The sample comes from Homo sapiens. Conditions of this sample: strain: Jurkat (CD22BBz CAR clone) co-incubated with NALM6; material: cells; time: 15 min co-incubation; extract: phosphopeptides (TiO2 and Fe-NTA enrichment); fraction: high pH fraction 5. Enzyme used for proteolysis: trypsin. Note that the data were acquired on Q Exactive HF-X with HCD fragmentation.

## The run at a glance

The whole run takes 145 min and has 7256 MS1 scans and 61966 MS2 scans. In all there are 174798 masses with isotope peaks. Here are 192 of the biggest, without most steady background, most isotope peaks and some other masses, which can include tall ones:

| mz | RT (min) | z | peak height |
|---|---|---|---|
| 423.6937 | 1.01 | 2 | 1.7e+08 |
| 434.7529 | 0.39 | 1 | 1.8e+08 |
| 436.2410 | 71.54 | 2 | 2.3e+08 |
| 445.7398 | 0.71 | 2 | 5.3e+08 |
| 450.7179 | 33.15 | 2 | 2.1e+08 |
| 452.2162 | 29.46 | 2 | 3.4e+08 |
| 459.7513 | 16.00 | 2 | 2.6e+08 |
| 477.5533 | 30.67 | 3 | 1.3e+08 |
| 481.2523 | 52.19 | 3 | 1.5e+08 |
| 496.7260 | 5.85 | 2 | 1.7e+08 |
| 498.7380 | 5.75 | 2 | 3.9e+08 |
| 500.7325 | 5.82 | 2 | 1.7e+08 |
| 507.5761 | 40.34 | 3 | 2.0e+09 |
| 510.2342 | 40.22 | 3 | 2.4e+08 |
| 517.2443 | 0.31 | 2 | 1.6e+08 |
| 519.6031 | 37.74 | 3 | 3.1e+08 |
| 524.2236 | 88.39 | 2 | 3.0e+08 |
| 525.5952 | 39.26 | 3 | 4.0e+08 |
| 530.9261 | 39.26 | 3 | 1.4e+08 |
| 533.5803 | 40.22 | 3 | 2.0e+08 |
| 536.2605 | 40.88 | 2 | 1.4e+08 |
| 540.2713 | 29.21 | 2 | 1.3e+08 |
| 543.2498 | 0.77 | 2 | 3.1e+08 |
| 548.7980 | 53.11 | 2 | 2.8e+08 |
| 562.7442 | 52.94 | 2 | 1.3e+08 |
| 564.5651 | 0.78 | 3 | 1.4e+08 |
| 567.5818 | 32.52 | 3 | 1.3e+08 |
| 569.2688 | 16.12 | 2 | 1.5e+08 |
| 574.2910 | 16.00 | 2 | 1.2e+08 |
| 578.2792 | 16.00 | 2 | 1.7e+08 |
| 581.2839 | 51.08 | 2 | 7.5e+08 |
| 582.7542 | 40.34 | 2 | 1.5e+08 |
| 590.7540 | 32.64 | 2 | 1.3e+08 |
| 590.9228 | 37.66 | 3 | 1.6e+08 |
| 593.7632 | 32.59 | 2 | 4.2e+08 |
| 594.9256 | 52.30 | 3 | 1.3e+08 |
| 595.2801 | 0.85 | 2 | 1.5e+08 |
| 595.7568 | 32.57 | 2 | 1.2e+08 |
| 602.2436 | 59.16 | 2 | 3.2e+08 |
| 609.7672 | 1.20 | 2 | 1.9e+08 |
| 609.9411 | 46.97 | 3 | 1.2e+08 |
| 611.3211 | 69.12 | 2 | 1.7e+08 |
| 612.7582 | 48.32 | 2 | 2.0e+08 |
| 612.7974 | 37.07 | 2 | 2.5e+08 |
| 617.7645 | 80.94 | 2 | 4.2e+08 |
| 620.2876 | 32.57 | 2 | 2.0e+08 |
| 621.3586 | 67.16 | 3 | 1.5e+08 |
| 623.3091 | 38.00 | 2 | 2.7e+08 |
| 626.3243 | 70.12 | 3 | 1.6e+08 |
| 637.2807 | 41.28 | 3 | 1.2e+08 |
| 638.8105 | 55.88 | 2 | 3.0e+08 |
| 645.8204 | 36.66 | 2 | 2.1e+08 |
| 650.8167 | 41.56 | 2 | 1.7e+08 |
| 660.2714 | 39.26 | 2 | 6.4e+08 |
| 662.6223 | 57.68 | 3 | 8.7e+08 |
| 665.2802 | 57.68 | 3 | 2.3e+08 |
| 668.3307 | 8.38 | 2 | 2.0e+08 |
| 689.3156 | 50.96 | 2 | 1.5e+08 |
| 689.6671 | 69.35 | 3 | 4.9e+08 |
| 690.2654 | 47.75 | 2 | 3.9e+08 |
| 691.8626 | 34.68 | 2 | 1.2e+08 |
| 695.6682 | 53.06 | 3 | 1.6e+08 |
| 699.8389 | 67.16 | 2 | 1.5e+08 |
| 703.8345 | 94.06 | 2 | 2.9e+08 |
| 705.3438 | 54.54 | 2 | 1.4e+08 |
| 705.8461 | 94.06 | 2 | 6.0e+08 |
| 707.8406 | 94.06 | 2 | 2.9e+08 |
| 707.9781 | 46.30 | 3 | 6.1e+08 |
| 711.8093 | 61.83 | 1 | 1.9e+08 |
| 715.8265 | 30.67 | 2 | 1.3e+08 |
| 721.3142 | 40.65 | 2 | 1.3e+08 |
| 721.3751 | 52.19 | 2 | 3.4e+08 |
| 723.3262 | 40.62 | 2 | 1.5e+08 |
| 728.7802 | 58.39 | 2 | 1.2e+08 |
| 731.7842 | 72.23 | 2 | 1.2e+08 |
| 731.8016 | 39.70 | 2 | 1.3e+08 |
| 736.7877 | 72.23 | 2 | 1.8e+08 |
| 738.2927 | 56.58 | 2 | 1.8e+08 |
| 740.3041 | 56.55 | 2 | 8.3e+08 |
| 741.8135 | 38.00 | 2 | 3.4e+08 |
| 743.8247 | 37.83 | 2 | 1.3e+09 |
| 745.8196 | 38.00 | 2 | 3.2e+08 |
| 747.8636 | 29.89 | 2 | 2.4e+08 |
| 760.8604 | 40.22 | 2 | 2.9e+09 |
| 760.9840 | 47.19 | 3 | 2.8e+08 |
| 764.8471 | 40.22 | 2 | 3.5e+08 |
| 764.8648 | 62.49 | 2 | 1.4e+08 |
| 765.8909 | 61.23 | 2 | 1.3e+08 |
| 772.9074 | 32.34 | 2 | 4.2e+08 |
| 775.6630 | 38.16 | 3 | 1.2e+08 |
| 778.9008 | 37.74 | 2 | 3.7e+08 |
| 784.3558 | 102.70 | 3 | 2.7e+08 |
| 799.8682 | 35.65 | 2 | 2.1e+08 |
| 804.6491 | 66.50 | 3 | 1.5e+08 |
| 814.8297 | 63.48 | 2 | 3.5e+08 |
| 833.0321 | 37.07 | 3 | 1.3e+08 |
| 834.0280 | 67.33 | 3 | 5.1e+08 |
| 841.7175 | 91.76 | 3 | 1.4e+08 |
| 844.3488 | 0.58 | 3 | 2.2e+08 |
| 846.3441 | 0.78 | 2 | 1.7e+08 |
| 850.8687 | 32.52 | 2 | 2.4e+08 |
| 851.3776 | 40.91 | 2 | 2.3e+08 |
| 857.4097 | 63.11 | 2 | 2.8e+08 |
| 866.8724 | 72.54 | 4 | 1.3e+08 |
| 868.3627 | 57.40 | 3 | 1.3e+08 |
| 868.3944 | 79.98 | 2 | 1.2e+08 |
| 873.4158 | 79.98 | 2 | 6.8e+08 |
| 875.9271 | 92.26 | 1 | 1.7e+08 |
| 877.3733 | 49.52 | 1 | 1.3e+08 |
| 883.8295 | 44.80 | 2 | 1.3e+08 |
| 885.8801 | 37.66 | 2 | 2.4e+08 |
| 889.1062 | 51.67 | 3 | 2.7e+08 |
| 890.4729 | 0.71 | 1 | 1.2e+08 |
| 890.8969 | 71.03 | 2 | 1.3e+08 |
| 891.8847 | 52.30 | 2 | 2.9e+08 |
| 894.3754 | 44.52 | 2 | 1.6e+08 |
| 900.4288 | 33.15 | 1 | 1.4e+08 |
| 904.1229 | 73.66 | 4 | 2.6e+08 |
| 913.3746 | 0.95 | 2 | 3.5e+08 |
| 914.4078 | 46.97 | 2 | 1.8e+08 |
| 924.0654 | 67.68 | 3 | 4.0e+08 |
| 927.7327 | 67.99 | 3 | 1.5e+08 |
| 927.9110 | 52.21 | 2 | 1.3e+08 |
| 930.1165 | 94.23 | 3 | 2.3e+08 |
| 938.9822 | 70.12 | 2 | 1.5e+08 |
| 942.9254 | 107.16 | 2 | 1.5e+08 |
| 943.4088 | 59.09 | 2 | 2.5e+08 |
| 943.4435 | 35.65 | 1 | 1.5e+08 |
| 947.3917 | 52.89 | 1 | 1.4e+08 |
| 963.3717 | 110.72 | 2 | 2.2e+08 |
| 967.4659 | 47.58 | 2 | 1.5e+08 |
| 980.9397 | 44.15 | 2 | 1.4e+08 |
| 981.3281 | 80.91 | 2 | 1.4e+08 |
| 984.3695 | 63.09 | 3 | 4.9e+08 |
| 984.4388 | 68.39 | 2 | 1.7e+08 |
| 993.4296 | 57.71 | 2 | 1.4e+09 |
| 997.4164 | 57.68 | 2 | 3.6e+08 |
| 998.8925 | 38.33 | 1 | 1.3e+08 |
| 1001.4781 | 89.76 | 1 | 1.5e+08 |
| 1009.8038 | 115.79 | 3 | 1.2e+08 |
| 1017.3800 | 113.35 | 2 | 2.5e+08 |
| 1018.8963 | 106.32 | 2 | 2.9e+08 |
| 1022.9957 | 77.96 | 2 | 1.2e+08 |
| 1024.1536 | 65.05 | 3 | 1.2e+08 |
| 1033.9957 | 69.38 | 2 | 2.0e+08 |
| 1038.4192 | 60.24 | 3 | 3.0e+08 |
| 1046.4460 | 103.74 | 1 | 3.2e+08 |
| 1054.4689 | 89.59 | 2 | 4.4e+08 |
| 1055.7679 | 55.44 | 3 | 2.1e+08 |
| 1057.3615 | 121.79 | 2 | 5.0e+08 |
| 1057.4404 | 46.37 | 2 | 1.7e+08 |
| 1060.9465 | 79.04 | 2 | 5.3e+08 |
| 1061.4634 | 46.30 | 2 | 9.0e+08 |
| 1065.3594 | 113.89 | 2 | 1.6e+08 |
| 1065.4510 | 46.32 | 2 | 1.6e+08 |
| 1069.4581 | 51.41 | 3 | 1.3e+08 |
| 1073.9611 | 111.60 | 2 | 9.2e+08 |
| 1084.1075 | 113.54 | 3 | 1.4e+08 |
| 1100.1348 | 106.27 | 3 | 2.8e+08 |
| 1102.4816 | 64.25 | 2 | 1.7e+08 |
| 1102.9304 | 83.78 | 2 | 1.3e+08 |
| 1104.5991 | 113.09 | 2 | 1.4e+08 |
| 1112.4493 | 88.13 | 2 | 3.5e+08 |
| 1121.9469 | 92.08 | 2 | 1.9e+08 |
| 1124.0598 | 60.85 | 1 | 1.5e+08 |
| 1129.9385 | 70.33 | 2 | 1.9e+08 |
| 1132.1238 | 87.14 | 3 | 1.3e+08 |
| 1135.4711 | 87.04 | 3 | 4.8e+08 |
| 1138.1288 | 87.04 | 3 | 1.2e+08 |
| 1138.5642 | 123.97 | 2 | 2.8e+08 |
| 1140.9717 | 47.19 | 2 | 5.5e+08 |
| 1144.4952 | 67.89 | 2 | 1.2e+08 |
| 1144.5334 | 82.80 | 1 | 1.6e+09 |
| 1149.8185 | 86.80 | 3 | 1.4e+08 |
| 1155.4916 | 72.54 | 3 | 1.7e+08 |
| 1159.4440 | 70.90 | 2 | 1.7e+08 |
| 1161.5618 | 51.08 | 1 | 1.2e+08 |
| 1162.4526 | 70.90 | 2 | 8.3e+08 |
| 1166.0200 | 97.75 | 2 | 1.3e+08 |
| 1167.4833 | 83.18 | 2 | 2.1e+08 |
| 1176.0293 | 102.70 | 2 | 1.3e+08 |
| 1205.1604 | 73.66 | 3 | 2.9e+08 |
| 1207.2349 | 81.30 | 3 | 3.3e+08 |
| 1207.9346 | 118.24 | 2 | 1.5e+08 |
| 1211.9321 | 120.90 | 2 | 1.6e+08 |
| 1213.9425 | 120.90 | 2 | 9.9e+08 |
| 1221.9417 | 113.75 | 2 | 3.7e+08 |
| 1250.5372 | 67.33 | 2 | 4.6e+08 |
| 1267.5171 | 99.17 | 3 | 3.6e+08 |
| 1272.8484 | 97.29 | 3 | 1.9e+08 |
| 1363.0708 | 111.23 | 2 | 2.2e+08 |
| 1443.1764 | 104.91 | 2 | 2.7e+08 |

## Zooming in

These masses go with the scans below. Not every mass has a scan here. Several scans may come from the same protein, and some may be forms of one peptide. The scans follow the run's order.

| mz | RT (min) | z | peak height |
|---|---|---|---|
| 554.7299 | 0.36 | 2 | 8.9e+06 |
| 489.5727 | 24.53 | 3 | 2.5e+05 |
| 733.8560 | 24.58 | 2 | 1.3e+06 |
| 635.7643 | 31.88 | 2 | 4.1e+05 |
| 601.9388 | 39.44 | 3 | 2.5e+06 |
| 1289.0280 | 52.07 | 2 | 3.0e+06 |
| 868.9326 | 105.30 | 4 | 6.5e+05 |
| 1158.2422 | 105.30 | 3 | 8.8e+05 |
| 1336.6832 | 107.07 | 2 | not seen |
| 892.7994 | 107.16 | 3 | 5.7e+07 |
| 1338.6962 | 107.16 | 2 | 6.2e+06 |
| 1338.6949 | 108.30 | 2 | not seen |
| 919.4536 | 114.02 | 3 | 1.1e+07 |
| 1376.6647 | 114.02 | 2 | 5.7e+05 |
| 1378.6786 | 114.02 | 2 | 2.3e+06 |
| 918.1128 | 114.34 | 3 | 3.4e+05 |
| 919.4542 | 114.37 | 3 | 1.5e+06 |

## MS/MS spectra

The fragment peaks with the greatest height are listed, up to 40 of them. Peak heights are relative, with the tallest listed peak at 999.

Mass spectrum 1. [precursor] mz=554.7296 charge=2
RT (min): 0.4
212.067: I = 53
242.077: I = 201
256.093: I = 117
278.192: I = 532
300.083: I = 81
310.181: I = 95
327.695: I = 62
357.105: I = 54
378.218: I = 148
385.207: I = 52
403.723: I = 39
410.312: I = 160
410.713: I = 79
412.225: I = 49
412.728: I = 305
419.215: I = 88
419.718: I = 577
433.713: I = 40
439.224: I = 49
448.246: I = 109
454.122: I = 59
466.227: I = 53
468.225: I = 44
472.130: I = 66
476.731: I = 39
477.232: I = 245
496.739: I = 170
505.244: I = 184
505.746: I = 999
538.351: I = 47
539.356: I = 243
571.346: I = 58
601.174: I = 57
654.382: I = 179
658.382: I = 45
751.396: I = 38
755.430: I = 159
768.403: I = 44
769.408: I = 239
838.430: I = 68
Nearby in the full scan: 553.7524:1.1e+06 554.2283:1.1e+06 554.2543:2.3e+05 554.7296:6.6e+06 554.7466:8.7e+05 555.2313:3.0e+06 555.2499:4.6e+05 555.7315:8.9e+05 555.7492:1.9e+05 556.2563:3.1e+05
ID: GDS(ph)DDEK(+4)PR(+6), 99%
From: Apoptotic chromatin condensation inducer in the nucleus (ACIN1, Q9UKV3)
Ions assigned: 505.746 [precursor-H3PO4++], 419.718 [y7-H3PO4++], 278.192 [y2], 477.232 [y8-H3PO4++], 539.356 [y4], 769.408 [y6], 242.077 [b3-H3PO4], 654.382 [y5], 410.312 [y3], 838.430 [y7-H3PO4], 472.130 [b5-H3PO4], 327.695 [y5++], 601.174 [b6-H3PO4], 357.105 [b4-H3PO4], 385.207 [y6++], 751.396 [y6-H2O]

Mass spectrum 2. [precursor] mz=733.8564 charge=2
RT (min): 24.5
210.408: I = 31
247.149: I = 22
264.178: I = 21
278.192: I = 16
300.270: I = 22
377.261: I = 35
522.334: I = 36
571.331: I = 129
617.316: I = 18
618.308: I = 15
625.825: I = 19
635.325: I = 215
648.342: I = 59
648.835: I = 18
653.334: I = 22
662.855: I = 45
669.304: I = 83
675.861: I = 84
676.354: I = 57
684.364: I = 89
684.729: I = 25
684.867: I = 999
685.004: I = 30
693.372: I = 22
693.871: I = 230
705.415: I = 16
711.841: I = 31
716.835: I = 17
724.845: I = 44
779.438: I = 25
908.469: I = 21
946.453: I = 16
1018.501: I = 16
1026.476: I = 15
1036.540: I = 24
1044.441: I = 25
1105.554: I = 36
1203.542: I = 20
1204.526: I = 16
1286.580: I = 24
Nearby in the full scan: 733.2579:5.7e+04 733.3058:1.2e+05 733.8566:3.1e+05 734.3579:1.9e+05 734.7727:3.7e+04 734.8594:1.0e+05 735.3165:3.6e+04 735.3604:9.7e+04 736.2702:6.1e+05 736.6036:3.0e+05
ID: TR(+6)S(ph)QEQEVLER(+6), 90%
From: Apoptotic chromatin condensation inducer in the nucleus (ACIN1, Q9UKV3)
Ions assigned: 684.867 [precursor-H3PO4++], 724.845 [precursor-H2O++], 1105.554 [y9-H3PO4], 522.334 [y4], 779.438 [y6], 1044.441 [b8], 1286.580 [b10], 1036.540 [y8], 247.149 [b2-NH3], 264.178 [b2], 908.469 [y7], 1203.542 [y9]

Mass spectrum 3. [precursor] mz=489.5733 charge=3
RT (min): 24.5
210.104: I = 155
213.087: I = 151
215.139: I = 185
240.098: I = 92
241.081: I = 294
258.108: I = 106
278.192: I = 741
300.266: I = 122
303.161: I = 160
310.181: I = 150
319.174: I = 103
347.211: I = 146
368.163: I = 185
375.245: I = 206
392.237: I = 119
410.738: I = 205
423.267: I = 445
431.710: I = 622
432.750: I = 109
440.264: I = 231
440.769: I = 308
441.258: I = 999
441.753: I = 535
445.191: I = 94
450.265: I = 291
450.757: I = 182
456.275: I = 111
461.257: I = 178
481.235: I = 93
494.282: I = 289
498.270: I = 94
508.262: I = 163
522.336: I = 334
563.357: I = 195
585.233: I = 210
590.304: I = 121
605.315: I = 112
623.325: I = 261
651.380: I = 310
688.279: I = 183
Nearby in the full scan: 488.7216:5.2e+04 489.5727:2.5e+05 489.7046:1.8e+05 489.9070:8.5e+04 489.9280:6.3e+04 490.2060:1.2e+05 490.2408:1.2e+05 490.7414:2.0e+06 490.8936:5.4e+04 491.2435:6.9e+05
ID: TR(+6)S(ph)QEQEVLER(+6), 50% / T(ph)R(+6)SQEQEVLER(+6), 45%
These differ only in where the modification sits.
From: Apoptotic chromatin condensation inducer in the nucleus (ACIN1, Q9UKV3)
Ions assigned for the leading candidate: 423.267 [y3], 522.336 [y4], 651.380 [y5], 688.279 [b5], 461.257 [b4-H3PO4], 310.181 [y2], 590.304 [b5-H3PO4]

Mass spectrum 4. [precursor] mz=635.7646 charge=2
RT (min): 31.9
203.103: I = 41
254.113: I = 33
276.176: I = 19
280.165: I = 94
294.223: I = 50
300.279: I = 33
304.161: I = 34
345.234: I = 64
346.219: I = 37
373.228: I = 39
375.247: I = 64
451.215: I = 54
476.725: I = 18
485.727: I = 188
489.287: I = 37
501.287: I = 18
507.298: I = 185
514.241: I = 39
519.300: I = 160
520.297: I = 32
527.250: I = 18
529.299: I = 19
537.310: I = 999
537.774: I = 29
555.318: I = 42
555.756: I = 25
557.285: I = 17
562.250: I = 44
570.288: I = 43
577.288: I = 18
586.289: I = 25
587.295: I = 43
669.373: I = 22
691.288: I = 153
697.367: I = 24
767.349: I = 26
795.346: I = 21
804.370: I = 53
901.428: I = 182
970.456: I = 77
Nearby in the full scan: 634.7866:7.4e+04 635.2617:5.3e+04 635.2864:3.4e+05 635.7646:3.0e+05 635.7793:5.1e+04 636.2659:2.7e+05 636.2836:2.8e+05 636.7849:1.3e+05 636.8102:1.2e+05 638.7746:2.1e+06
ID: TTS(ph)PLEEEER, 99%
From: Apoptotic chromatin condensation inducer in the nucleus (ACIN1, Q9UKV3)
Ions assigned: 485.727 [y8-H3PO4++], 901.428 [y7], 691.288 [y5], 970.456 [y8-H3PO4], 451.215 [y7++], 804.370 [y6], 562.250 [y4], 203.103 [b2], 304.161 [y2]

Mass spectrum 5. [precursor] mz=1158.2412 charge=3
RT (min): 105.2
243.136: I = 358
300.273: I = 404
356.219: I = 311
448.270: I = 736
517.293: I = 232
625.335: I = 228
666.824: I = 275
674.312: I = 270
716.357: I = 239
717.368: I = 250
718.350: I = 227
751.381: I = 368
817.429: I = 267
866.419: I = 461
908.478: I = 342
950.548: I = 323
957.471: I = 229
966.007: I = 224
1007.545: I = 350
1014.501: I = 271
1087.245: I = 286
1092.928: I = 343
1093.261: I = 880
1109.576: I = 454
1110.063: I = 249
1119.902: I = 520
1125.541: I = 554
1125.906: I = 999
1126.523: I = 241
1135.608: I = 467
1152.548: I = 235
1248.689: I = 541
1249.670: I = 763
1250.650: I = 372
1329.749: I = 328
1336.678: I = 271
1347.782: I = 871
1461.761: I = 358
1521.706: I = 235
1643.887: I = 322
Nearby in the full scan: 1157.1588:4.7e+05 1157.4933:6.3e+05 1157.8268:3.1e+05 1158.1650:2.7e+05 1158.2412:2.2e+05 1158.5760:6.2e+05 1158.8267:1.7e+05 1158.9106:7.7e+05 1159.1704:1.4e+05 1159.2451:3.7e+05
ID: ELLVSQHTVQLVGGLS(ph)PLSSPSDTK(+4)AES(ph)PAEK(+4), 98%
From: Apoptotic chromatin condensation inducer in the nucleus (ACIN1, Q9UKV3)
Ions assigned: 1347.782 [b12], 1249.670 [y12-H3PO4], 448.270 [y4], 1248.689 [b11], 1135.608 [b10], 866.419 [y16++], 243.136 [b2], 1007.545 [b9], 908.478 [b8], 1329.749 [b12-H2O], 950.548 [y9-H3PO4], 1643.887 [b16-H3PO4], 356.219 [b3], 1336.678 [y13-H3PO4], 1014.501 [y20-H3PO4++], 674.312 [y12++], 817.429 [y16-H3PO4++], 717.368 [y7-H3PO4], 1521.706 [y14], 1152.548 [precursor-NH3+++], 517.293 [y5-H3PO4], 957.471 [y18-H3PO4++], 625.335 [y12-H3PO4++]

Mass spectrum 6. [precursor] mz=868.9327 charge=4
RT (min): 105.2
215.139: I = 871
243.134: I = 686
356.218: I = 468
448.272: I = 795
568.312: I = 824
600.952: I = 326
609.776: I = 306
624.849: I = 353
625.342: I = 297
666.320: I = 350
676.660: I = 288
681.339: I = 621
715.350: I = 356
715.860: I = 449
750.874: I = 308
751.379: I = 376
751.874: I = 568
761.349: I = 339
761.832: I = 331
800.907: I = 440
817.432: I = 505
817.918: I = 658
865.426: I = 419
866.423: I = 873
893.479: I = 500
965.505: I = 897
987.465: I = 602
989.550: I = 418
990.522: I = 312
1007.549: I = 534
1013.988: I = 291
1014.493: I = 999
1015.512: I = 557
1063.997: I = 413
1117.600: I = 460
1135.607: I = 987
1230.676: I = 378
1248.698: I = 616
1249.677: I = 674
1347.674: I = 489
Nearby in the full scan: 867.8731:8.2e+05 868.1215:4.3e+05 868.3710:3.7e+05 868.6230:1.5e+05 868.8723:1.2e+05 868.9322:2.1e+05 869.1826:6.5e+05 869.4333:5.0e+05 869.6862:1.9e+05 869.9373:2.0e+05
ID: ELLVSQHTVQLVGGLS(ph)PLSSPSDTK(+4)AES(ph)PAEK(+4), 30% / ELLVSQHTVQLVGGLS(ph)PLSS(ph)PSDTK(+4)AESPAEK(+4), 30% / ELLVSQHTVQLVGGLS(ph)PLS(ph)SPSDTK(+4)AESPAEK(+4), 15% / ELLVSQHTVQLVGGLS(ph)PLSSPS(ph)DTK(+4)AESPAEK(+4), 5%
These differ only in where the modification sits.
From: Apoptotic chromatin condensation inducer in the nucleus (ACIN1, Q9UKV3)
Ions assigned for the leading candidate: 1014.493 [y20-H3PO4++], 1135.607 [b10], 866.423 [y16++], 215.139 [a2], 568.312 [b10++], 448.272 [y4], 243.134 [b2], 1248.698 [b11], 1007.549 [b9], 817.432 [y16-H3PO4++], 356.218 [b3], 1117.600 [b10-H2O], 989.550 [b9-H2O], 1230.676 [b11-H2O], 624.849 [b11++], 761.349 [y14++], 990.522 [b9-NH3]

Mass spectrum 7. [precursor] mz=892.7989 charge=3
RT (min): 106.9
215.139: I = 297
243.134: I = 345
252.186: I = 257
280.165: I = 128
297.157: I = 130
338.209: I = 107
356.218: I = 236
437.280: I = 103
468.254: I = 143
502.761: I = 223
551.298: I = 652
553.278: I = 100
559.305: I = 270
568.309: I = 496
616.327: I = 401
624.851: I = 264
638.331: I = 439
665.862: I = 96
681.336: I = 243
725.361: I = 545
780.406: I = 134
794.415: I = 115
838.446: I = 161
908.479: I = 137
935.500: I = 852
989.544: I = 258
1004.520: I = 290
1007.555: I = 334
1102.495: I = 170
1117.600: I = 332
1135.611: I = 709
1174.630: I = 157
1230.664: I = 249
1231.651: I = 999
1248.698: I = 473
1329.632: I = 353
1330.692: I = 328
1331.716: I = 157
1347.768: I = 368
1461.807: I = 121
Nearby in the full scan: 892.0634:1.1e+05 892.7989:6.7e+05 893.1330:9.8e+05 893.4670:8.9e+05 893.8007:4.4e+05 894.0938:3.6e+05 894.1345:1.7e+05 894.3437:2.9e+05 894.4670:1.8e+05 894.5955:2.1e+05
Compared with scan 5, this peptide measures about 796.33 Da lighter. The peaks in common include that scan's b2, b3, b8, b9, b10, b11 and b12. Shifted by that mass, divided by the ion's charge: that scan's y16++ to 468.254 (y9++ here).
ID: ELLVSQHTVQLVGGLS(ph)PLSSPSDTK(+4), 99%
From: Apoptotic chromatin condensation inducer in the nucleus (ACIN1, Q9UKV3)
Ions assigned: 935.500 [y9], 1135.611 [b10], 551.298 [y5], 725.361 [y7], 568.309 [b10++], 1248.698 [b11], 638.331 [y6], 1347.768 [b12], 1329.632 [y13], 243.134 [b2], 1007.555 [b9], 1117.600 [b10-H2O], 215.139 [a2], 1004.520 [y10-H3PO4], 559.305 [b10-H2O++], 624.851 [b11++], 989.544 [b9-H2O], 252.186 [y2], 356.218 [b3], 502.761 [y10-H3PO4++], 1102.495 [y10], 838.446 [y8], 1174.630 [y12-H3PO4], 468.254 [y9++], 908.479 [b8], 1461.807 [b14], 338.209 [b3-H2O], 437.280 [b4-H2O]

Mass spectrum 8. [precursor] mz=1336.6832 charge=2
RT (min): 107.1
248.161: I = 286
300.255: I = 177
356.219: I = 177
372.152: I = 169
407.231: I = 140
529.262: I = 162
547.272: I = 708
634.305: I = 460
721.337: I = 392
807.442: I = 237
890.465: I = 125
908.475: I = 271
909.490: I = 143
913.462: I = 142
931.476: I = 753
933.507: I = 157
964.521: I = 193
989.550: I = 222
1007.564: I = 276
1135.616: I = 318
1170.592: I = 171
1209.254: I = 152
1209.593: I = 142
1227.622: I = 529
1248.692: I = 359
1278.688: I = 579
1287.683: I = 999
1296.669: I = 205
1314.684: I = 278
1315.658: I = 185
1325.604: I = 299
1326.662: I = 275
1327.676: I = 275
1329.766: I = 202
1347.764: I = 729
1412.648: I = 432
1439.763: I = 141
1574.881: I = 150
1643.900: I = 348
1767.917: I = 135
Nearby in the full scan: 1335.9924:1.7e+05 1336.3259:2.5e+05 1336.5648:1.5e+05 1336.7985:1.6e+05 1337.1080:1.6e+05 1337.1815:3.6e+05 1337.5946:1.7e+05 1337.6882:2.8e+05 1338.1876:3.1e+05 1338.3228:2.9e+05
Against scan 7, this peptide measures about 4.02 Da lighter. Shared peaks include scan 7's b3, b8, b9, b10, b11 and b12. Moved by the same mass: that scan's y2 to 248.161, y5 to 547.272, y6 to 634.305, y7 to 721.337, y9 to 931.476.
ID: ELLVSQHTVQLVGGLS(ph)PLSSPSDTK, 99%
From: Apoptotic chromatin condensation inducer in the nucleus (ACIN1, Q9UKV3)
Ions assigned: 1287.683 [precursor-H3PO4++], 931.476 [y9], 1347.764 [b12], 547.272 [y5], 1227.622 [y13-H3PO4], 634.305 [y6], 721.337 [y7], 1248.692 [b11], 1643.900 [b16-H3PO4], 1135.616 [b10], 1325.604 [y13], 248.161 [y2], 1007.564 [b9], 1327.676 [precursor-H2O++], 908.475 [b8], 807.442 [b7], 989.550 [b9-H2O], 1329.766 [b12-H2O], 356.219 [b3], 1170.592 [y12-H3PO4], 529.262 [y5-H2O], 1574.881 [b15], 913.462 [y9-H2O], 1439.763 [y15-H3PO4], 890.465 [b8-H2O]

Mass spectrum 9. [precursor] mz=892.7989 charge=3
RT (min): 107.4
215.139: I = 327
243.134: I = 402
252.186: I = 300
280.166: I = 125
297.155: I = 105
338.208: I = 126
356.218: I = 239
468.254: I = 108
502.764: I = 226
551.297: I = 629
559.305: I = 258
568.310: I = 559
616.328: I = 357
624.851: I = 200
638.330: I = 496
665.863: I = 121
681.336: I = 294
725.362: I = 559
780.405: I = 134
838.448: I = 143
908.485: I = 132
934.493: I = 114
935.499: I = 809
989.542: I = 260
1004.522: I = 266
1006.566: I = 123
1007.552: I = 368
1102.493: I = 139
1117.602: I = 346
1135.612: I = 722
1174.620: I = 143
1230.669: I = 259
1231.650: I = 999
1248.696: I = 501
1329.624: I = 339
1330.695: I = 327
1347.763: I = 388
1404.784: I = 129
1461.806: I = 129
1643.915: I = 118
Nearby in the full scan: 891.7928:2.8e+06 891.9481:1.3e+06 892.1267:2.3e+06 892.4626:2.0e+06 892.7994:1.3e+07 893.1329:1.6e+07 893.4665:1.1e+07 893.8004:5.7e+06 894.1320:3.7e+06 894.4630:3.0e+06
Same precursor as scan 7 and at about the same time. Recurring here: that scan's y5, y6, y7, y8, y9, y9++, y10 and y13.
ID: ELLVSQHTVQLVGGLS(ph)PLSSPSDTK(+4), 99%
From: Apoptotic chromatin condensation inducer in the nucleus (ACIN1, Q9UKV3)
Ions assigned: 935.499 [y9], 1135.612 [b10], 551.297 [y5], 725.362 [y7], 568.310 [b10++], 1248.696 [b11], 638.330 [y6], 243.134 [b2], 1347.763 [b12], 1007.552 [b9], 1117.602 [b10-H2O], 1329.624 [y13], 215.139 [a2], 252.186 [y2], 1004.522 [y10-H3PO4], 989.542 [b9-H2O], 559.305 [b10-H2O++], 356.218 [b3], 502.764 [y10-H3PO4++], 624.851 [b11++], 1174.620 [y12-H3PO4], 838.448 [y8], 1102.493 [y10], 908.485 [b8], 1404.784 [b13], 1461.806 [b14], 338.208 [b3-H2O], 1643.915 [b16-H3PO4], 468.254 [y9++]

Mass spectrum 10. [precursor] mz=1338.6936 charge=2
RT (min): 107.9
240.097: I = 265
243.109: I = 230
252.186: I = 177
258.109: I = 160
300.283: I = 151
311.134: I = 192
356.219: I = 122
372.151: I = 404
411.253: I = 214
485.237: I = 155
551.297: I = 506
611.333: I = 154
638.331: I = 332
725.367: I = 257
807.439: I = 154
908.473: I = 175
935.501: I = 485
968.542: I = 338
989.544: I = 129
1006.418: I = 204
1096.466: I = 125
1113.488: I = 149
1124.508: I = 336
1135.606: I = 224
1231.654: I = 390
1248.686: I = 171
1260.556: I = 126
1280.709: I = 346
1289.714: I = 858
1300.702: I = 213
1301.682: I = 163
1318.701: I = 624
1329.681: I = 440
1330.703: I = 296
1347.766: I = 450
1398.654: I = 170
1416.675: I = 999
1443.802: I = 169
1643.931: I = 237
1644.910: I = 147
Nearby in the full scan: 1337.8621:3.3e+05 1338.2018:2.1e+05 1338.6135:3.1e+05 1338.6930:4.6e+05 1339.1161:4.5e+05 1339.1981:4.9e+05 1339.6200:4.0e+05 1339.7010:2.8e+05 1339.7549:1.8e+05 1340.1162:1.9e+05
The same neutral mass as scan 7, at another charge. Shared peaks include scan 7's b10, b11, b12, y2, y5, y6, y7 and y9.
ID: ELLVSQHTVQLVGGLS(ph)PLSSPSDTK(+4), 90%
From: Apoptotic chromatin condensation inducer in the nucleus (ACIN1, Q9UKV3)
Ions assigned: 1289.714 [precursor-H3PO4++], 551.297 [y5], 935.501 [y9], 1347.766 [b12], 1329.681 [precursor-H2O++], 1231.654 [b11-NH3], 638.331 [y6], 1330.703 [y14-H3PO4], 725.367 [y7], 1643.931 [b16-H3PO4], 1135.606 [b10], 252.186 [y2], 908.473 [b8], 1248.686 [b11], 1443.802 [b14-H2O], 807.439 [b7], 989.544 [b9-H2O], 356.219 [b3]

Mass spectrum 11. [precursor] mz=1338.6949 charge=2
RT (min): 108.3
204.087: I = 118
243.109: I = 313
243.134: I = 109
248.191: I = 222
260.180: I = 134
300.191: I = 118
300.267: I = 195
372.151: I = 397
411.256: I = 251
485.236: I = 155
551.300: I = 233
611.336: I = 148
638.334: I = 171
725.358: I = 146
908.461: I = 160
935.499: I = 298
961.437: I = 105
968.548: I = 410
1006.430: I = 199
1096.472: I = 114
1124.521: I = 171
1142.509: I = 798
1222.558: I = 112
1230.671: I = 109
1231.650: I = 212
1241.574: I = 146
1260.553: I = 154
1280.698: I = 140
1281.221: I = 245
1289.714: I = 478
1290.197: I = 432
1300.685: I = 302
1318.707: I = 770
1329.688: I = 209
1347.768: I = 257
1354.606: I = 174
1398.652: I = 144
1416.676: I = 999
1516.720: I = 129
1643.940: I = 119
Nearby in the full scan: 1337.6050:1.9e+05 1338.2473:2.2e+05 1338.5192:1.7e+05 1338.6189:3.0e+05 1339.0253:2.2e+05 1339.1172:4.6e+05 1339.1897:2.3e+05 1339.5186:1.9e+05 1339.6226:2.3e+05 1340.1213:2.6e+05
Same neutral mass as scan 7, in a different charge state. Recurring here: that scan's b2, b12, y5, y6, y7 and y9.
ID: ELLVSQHTVQLVGGLS(ph)PLSSPSDTK(+4), 90%
From: Apoptotic chromatin condensation inducer in the nucleus (ACIN1, Q9UKV3)
Ions assigned: 1289.714 [precursor-H3PO4++], 935.499 [y9], 1347.768 [b12], 551.300 [y5], 1231.650 [b11-NH3], 1329.688 [precursor-H2O++], 638.334 [y6], 725.358 [y7], 1643.940 [b16-H3PO4], 300.191 [int LVS], 1230.671 [b11-H2O], 243.134 [b2]

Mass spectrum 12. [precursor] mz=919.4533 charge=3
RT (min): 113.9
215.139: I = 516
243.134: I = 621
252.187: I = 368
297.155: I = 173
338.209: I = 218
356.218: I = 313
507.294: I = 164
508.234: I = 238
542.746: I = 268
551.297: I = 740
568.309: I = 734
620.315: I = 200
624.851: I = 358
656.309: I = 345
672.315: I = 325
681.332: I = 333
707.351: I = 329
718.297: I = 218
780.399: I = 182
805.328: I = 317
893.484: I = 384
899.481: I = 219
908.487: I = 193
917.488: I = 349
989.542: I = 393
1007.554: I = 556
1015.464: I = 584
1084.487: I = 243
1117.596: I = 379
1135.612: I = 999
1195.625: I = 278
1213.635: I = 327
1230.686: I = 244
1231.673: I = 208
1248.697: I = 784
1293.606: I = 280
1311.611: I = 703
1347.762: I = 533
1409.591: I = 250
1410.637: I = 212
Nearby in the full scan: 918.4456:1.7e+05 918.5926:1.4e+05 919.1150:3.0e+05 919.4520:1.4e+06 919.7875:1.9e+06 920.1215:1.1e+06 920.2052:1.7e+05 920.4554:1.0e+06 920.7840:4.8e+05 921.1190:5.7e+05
Compared with scan 11, this peptide measures about 79.96 Da heavier. Shared peaks include scan 11's b2, b12 and y5. Moved by the same mass: scan 11's y6 to 718.297, y7 to 805.328, y9 to 1015.464.
ID: ELLVSQHTVQLVGGLS(ph)PLSS(ph)PSDTK(+4), 98%
From: Apoptotic chromatin condensation inducer in the nucleus (ACIN1, Q9UKV3)
Ions assigned: 1135.612 [b10], 1248.697 [b11], 551.297 [y5], 568.309 [b10++], 1311.611 [y13-H3PO4], 243.134 [b2], 1015.464 [y9], 1007.554 [b9], 1347.762 [b12], 215.139 [a2], 989.542 [b9-H2O], 1117.596 [b10-H2O], 252.187 [y2], 624.851 [b11++], 917.488 [y9-H3PO4], 656.309 [y13-H3PO4++], 707.351 [y7-H3PO4], 805.328 [y7], 356.218 [b3], 542.746 [y10-H3PO4++], 1409.591 [y13], 1230.686 [b11-H2O], 1084.487 [y10-H3PO4], 508.234 [y9++], 338.209 [b3-H2O], 718.297 [y6], 1231.673 [b11-NH3], 620.315 [y6-H3PO4], 908.487 [b8]

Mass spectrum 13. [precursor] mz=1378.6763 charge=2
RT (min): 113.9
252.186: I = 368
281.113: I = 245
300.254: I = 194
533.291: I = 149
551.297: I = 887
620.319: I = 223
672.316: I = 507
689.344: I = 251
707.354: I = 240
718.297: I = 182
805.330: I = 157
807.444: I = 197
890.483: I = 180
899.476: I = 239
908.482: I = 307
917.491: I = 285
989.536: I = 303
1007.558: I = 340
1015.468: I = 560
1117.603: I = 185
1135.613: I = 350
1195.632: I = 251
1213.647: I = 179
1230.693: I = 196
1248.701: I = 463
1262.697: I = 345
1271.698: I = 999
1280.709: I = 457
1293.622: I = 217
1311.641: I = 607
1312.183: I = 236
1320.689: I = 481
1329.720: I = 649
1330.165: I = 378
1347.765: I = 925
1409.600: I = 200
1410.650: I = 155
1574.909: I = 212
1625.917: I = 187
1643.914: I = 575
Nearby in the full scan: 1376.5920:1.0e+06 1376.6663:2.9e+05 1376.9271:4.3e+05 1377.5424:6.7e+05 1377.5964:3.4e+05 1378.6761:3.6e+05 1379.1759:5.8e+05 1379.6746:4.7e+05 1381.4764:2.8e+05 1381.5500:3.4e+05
Same neutral mass as scan 12, at another charge and at about the same time. The peaks in common include that scan's b11, b12, y2, y5, y6, y7, y9 and y13.
ID: ELLVSQHTVQLVGGLS(ph)PLSS(ph)PSDTK(+4), 95%
From: Apoptotic chromatin condensation inducer in the nucleus (ACIN1, Q9UKV3)
Ions assigned: 1347.765 [b12], 551.297 [y5], 1643.914 [b16-H3PO4], 1015.468 [y9], 1248.701 [b11], 252.186 [y2], 1135.613 [b10], 1007.558 [b9], 908.482 [b8], 989.536 [b9-H2O], 917.491 [y9-H3PO4], 707.354 [y7-H3PO4], 620.319 [y6-H3PO4], 1574.909 [b15], 1409.600 [y13], 807.444 [b7], 1230.693 [b11-H2O], 1117.603 [b10-H2O], 718.297 [y6], 890.483 [b8-H2O], 805.330 [y7], 533.291 [y5-H2O]

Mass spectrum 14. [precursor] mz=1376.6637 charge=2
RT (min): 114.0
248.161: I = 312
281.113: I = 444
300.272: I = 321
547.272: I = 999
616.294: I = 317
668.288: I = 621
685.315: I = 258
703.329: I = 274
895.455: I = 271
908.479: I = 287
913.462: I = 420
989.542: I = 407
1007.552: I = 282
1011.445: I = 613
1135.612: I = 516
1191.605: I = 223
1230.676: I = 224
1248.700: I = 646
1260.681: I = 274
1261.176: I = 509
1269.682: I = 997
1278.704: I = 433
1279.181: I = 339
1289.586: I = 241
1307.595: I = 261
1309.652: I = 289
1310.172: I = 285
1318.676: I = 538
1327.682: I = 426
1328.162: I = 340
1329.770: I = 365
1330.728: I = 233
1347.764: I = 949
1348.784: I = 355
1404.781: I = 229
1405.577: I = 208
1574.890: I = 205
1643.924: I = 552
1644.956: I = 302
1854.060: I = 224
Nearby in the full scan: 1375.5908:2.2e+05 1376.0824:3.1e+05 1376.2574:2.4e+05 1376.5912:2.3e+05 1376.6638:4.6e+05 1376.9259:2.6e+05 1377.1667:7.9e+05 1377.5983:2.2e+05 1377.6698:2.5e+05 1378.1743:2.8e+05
Relative to scan 8, the neutral mass is about 79.96 Da heavier. The peaks in common include that scan's b8, b9, b10, b11, b12, b15, y2 and y5. Shifted by that mass: scan 8's y9 to 1011.445, y13 to 1405.577.
ID: ELLVSQHTVQLVGGLS(ph)PLSS(ph)PSDTK, 95%
From: Apoptotic chromatin condensation inducer in the nucleus (ACIN1, Q9UKV3)
Ions assigned: 547.272 [y5], 1347.764 [b12], 1248.700 [b11], 1011.445 [y9], 1643.924 [b16-H3PO4], 1135.612 [b10], 1327.682 [precursor-H3PO4++], 913.462 [y9-H3PO4], 989.542 [b9-H2O], 616.294 [y6-H3PO4], 248.161 [y2], 908.479 [b8], 1007.552 [b9], 703.329 [y7-H3PO4], 1307.595 [y13-H3PO4], 1330.728 [b12-NH3], 1404.781 [b13], 1230.676 [b11-H2O], 1854.060 [b18-H3PO4], 1405.577 [y13], 1574.890 [b15]

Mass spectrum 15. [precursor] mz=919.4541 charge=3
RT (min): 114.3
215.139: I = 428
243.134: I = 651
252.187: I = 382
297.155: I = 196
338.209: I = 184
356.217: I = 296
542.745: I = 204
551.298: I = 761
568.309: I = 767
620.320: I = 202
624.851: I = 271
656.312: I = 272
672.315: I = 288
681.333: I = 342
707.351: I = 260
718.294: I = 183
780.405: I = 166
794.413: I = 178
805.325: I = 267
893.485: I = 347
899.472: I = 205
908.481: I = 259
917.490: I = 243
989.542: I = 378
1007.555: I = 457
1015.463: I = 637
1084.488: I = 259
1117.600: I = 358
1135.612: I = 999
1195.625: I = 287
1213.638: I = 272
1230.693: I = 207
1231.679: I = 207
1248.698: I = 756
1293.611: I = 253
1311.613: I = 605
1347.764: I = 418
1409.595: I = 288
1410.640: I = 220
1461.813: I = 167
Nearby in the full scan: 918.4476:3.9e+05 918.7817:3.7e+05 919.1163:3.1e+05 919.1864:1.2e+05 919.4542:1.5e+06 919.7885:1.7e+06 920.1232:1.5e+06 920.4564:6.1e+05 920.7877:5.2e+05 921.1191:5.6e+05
Same precursor as scan 12 and at about the same time. Shared peaks include scan 12's b11++, b12, y2, y5, y6, y7, y9 and y13.
ID: ELLVSQHTVQLVGGLS(ph)PLSS(ph)PSDTK(+4), 98%
From: Apoptotic chromatin condensation inducer in the nucleus (ACIN1, Q9UKV3)
Ions assigned: 1135.612 [b10], 568.309 [b10++], 551.298 [y5], 1248.698 [b11], 243.134 [b2], 1015.463 [y9], 1311.613 [y13-H3PO4], 1007.555 [b9], 215.139 [a2], 1347.764 [b12], 252.187 [y2], 989.542 [b9-H2O], 1117.600 [b10-H2O], 356.217 [b3], 1409.595 [y13], 656.312 [y13-H3PO4++], 624.851 [b11++], 805.325 [y7], 707.351 [y7-H3PO4], 908.481 [b8], 1084.488 [y10-H3PO4], 917.490 [y9-H3PO4], 1230.693 [b11-H2O], 1231.679 [b11-NH3], 542.745 [y10-H3PO4++], 620.320 [y6-H3PO4], 338.209 [b3-H2O], 718.294 [y6], 1461.813 [b14]

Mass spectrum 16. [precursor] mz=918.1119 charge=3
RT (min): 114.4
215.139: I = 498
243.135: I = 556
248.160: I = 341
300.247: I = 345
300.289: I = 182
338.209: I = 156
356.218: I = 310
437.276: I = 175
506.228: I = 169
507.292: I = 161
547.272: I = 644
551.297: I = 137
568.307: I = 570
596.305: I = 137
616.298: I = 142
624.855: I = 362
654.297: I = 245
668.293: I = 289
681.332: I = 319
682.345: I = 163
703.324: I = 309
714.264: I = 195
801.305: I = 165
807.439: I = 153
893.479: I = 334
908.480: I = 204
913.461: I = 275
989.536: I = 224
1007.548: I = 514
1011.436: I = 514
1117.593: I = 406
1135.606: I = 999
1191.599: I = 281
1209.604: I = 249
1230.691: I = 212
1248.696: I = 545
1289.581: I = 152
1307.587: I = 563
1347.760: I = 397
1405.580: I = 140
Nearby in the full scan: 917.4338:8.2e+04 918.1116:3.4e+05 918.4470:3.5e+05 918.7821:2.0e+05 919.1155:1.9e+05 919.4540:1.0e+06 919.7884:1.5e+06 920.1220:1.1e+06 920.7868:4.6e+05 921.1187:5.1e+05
The same neutral mass as scan 14, in a different charge state and at about the same time. Shared peaks include scan 14's b9, b10, b11, b12, y2, y5, y9 and y13.
ID: ELLVSQHTVQLVGGLS(ph)PLSS(ph)PSDTK, 95%
From: Apoptotic chromatin condensation inducer in the nucleus (ACIN1, Q9UKV3)
Ions assigned: 1135.606 [b10], 547.272 [y5], 568.307 [b10++], 1307.587 [y13-H3PO4], 243.135 [b2], 1248.696 [b11], 1007.548 [b9], 1011.436 [y9], 215.139 [a2], 1117.593 [b10-H2O], 1347.760 [b12], 624.855 [b11++], 248.160 [y2], 356.218 [b3], 703.324 [y7-H3PO4], 913.461 [y9-H3PO4], 654.297 [y13-H3PO4++], 989.536 [b9-H2O], 1230.691 [b11-H2O], 908.480 [b8], 714.264 [y6], 437.276 [b4-H2O], 506.228 [y9++], 801.305 [y7], 338.209 [b3-H2O], 807.439 [b7], 616.298 [y6-H3PO4], 1405.580 [y13]

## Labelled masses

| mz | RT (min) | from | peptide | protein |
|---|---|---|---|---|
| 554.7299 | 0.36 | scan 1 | GDS(ph)DDEK(+4)PR(+6) | ACIN1 |
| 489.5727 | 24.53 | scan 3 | TR(+6)S(ph)QEQEVLER(+6) (site uncertain) | ACIN1 |
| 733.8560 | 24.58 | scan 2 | TR(+6)S(ph)QEQEVLER(+6) | ACIN1 |
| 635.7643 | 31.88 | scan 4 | TTS(ph)PLEEEER | ACIN1 |
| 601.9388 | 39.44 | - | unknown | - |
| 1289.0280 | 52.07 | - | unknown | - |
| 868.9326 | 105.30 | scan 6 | ELLVSQHTVQLVGGLS(ph)PLSSPSDTK(+4)AES(ph)PAEK(+4) (site uncertain) | ACIN1 |
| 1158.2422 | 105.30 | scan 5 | ELLVSQHTVQLVGGLS(ph)PLSSPSDTK(+4)AES(ph)PAEK(+4) | ACIN1 |
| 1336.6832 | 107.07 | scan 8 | ELLVSQHTVQLVGGLS(ph)PLSSPSDTK | ACIN1 |
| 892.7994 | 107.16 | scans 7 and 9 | ELLVSQHTVQLVGGLS(ph)PLSSPSDTK(+4) | ACIN1 |
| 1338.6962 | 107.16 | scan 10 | ELLVSQHTVQLVGGLS(ph)PLSSPSDTK(+4) | ACIN1 |
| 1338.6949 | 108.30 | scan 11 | ELLVSQHTVQLVGGLS(ph)PLSSPSDTK(+4) | ACIN1 |
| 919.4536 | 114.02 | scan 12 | ELLVSQHTVQLVGGLS(ph)PLSS(ph)PSDTK(+4) | ACIN1 |
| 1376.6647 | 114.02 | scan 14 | ELLVSQHTVQLVGGLS(ph)PLSS(ph)PSDTK | ACIN1 |
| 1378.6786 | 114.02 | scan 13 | ELLVSQHTVQLVGGLS(ph)PLSS(ph)PSDTK(+4) | ACIN1 |
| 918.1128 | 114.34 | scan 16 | ELLVSQHTVQLVGGLS(ph)PLSS(ph)PSDTK | ACIN1 |
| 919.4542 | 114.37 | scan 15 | ELLVSQHTVQLVGGLS(ph)PLSS(ph)PSDTK(+4) | ACIN1 |

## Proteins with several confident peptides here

- Scans 1, 2, 3, 4, 5, 6, 7, 8, 9, 10, 11, 12, 13, 14, 15 and 16: 5 peptides of Apoptotic chromatin condensation inducer in the nucleus (ACIN1, Q9UKV3). These scans cover residues 214-222, 326-336, 363-372 and 463-494 of its 1341 residues.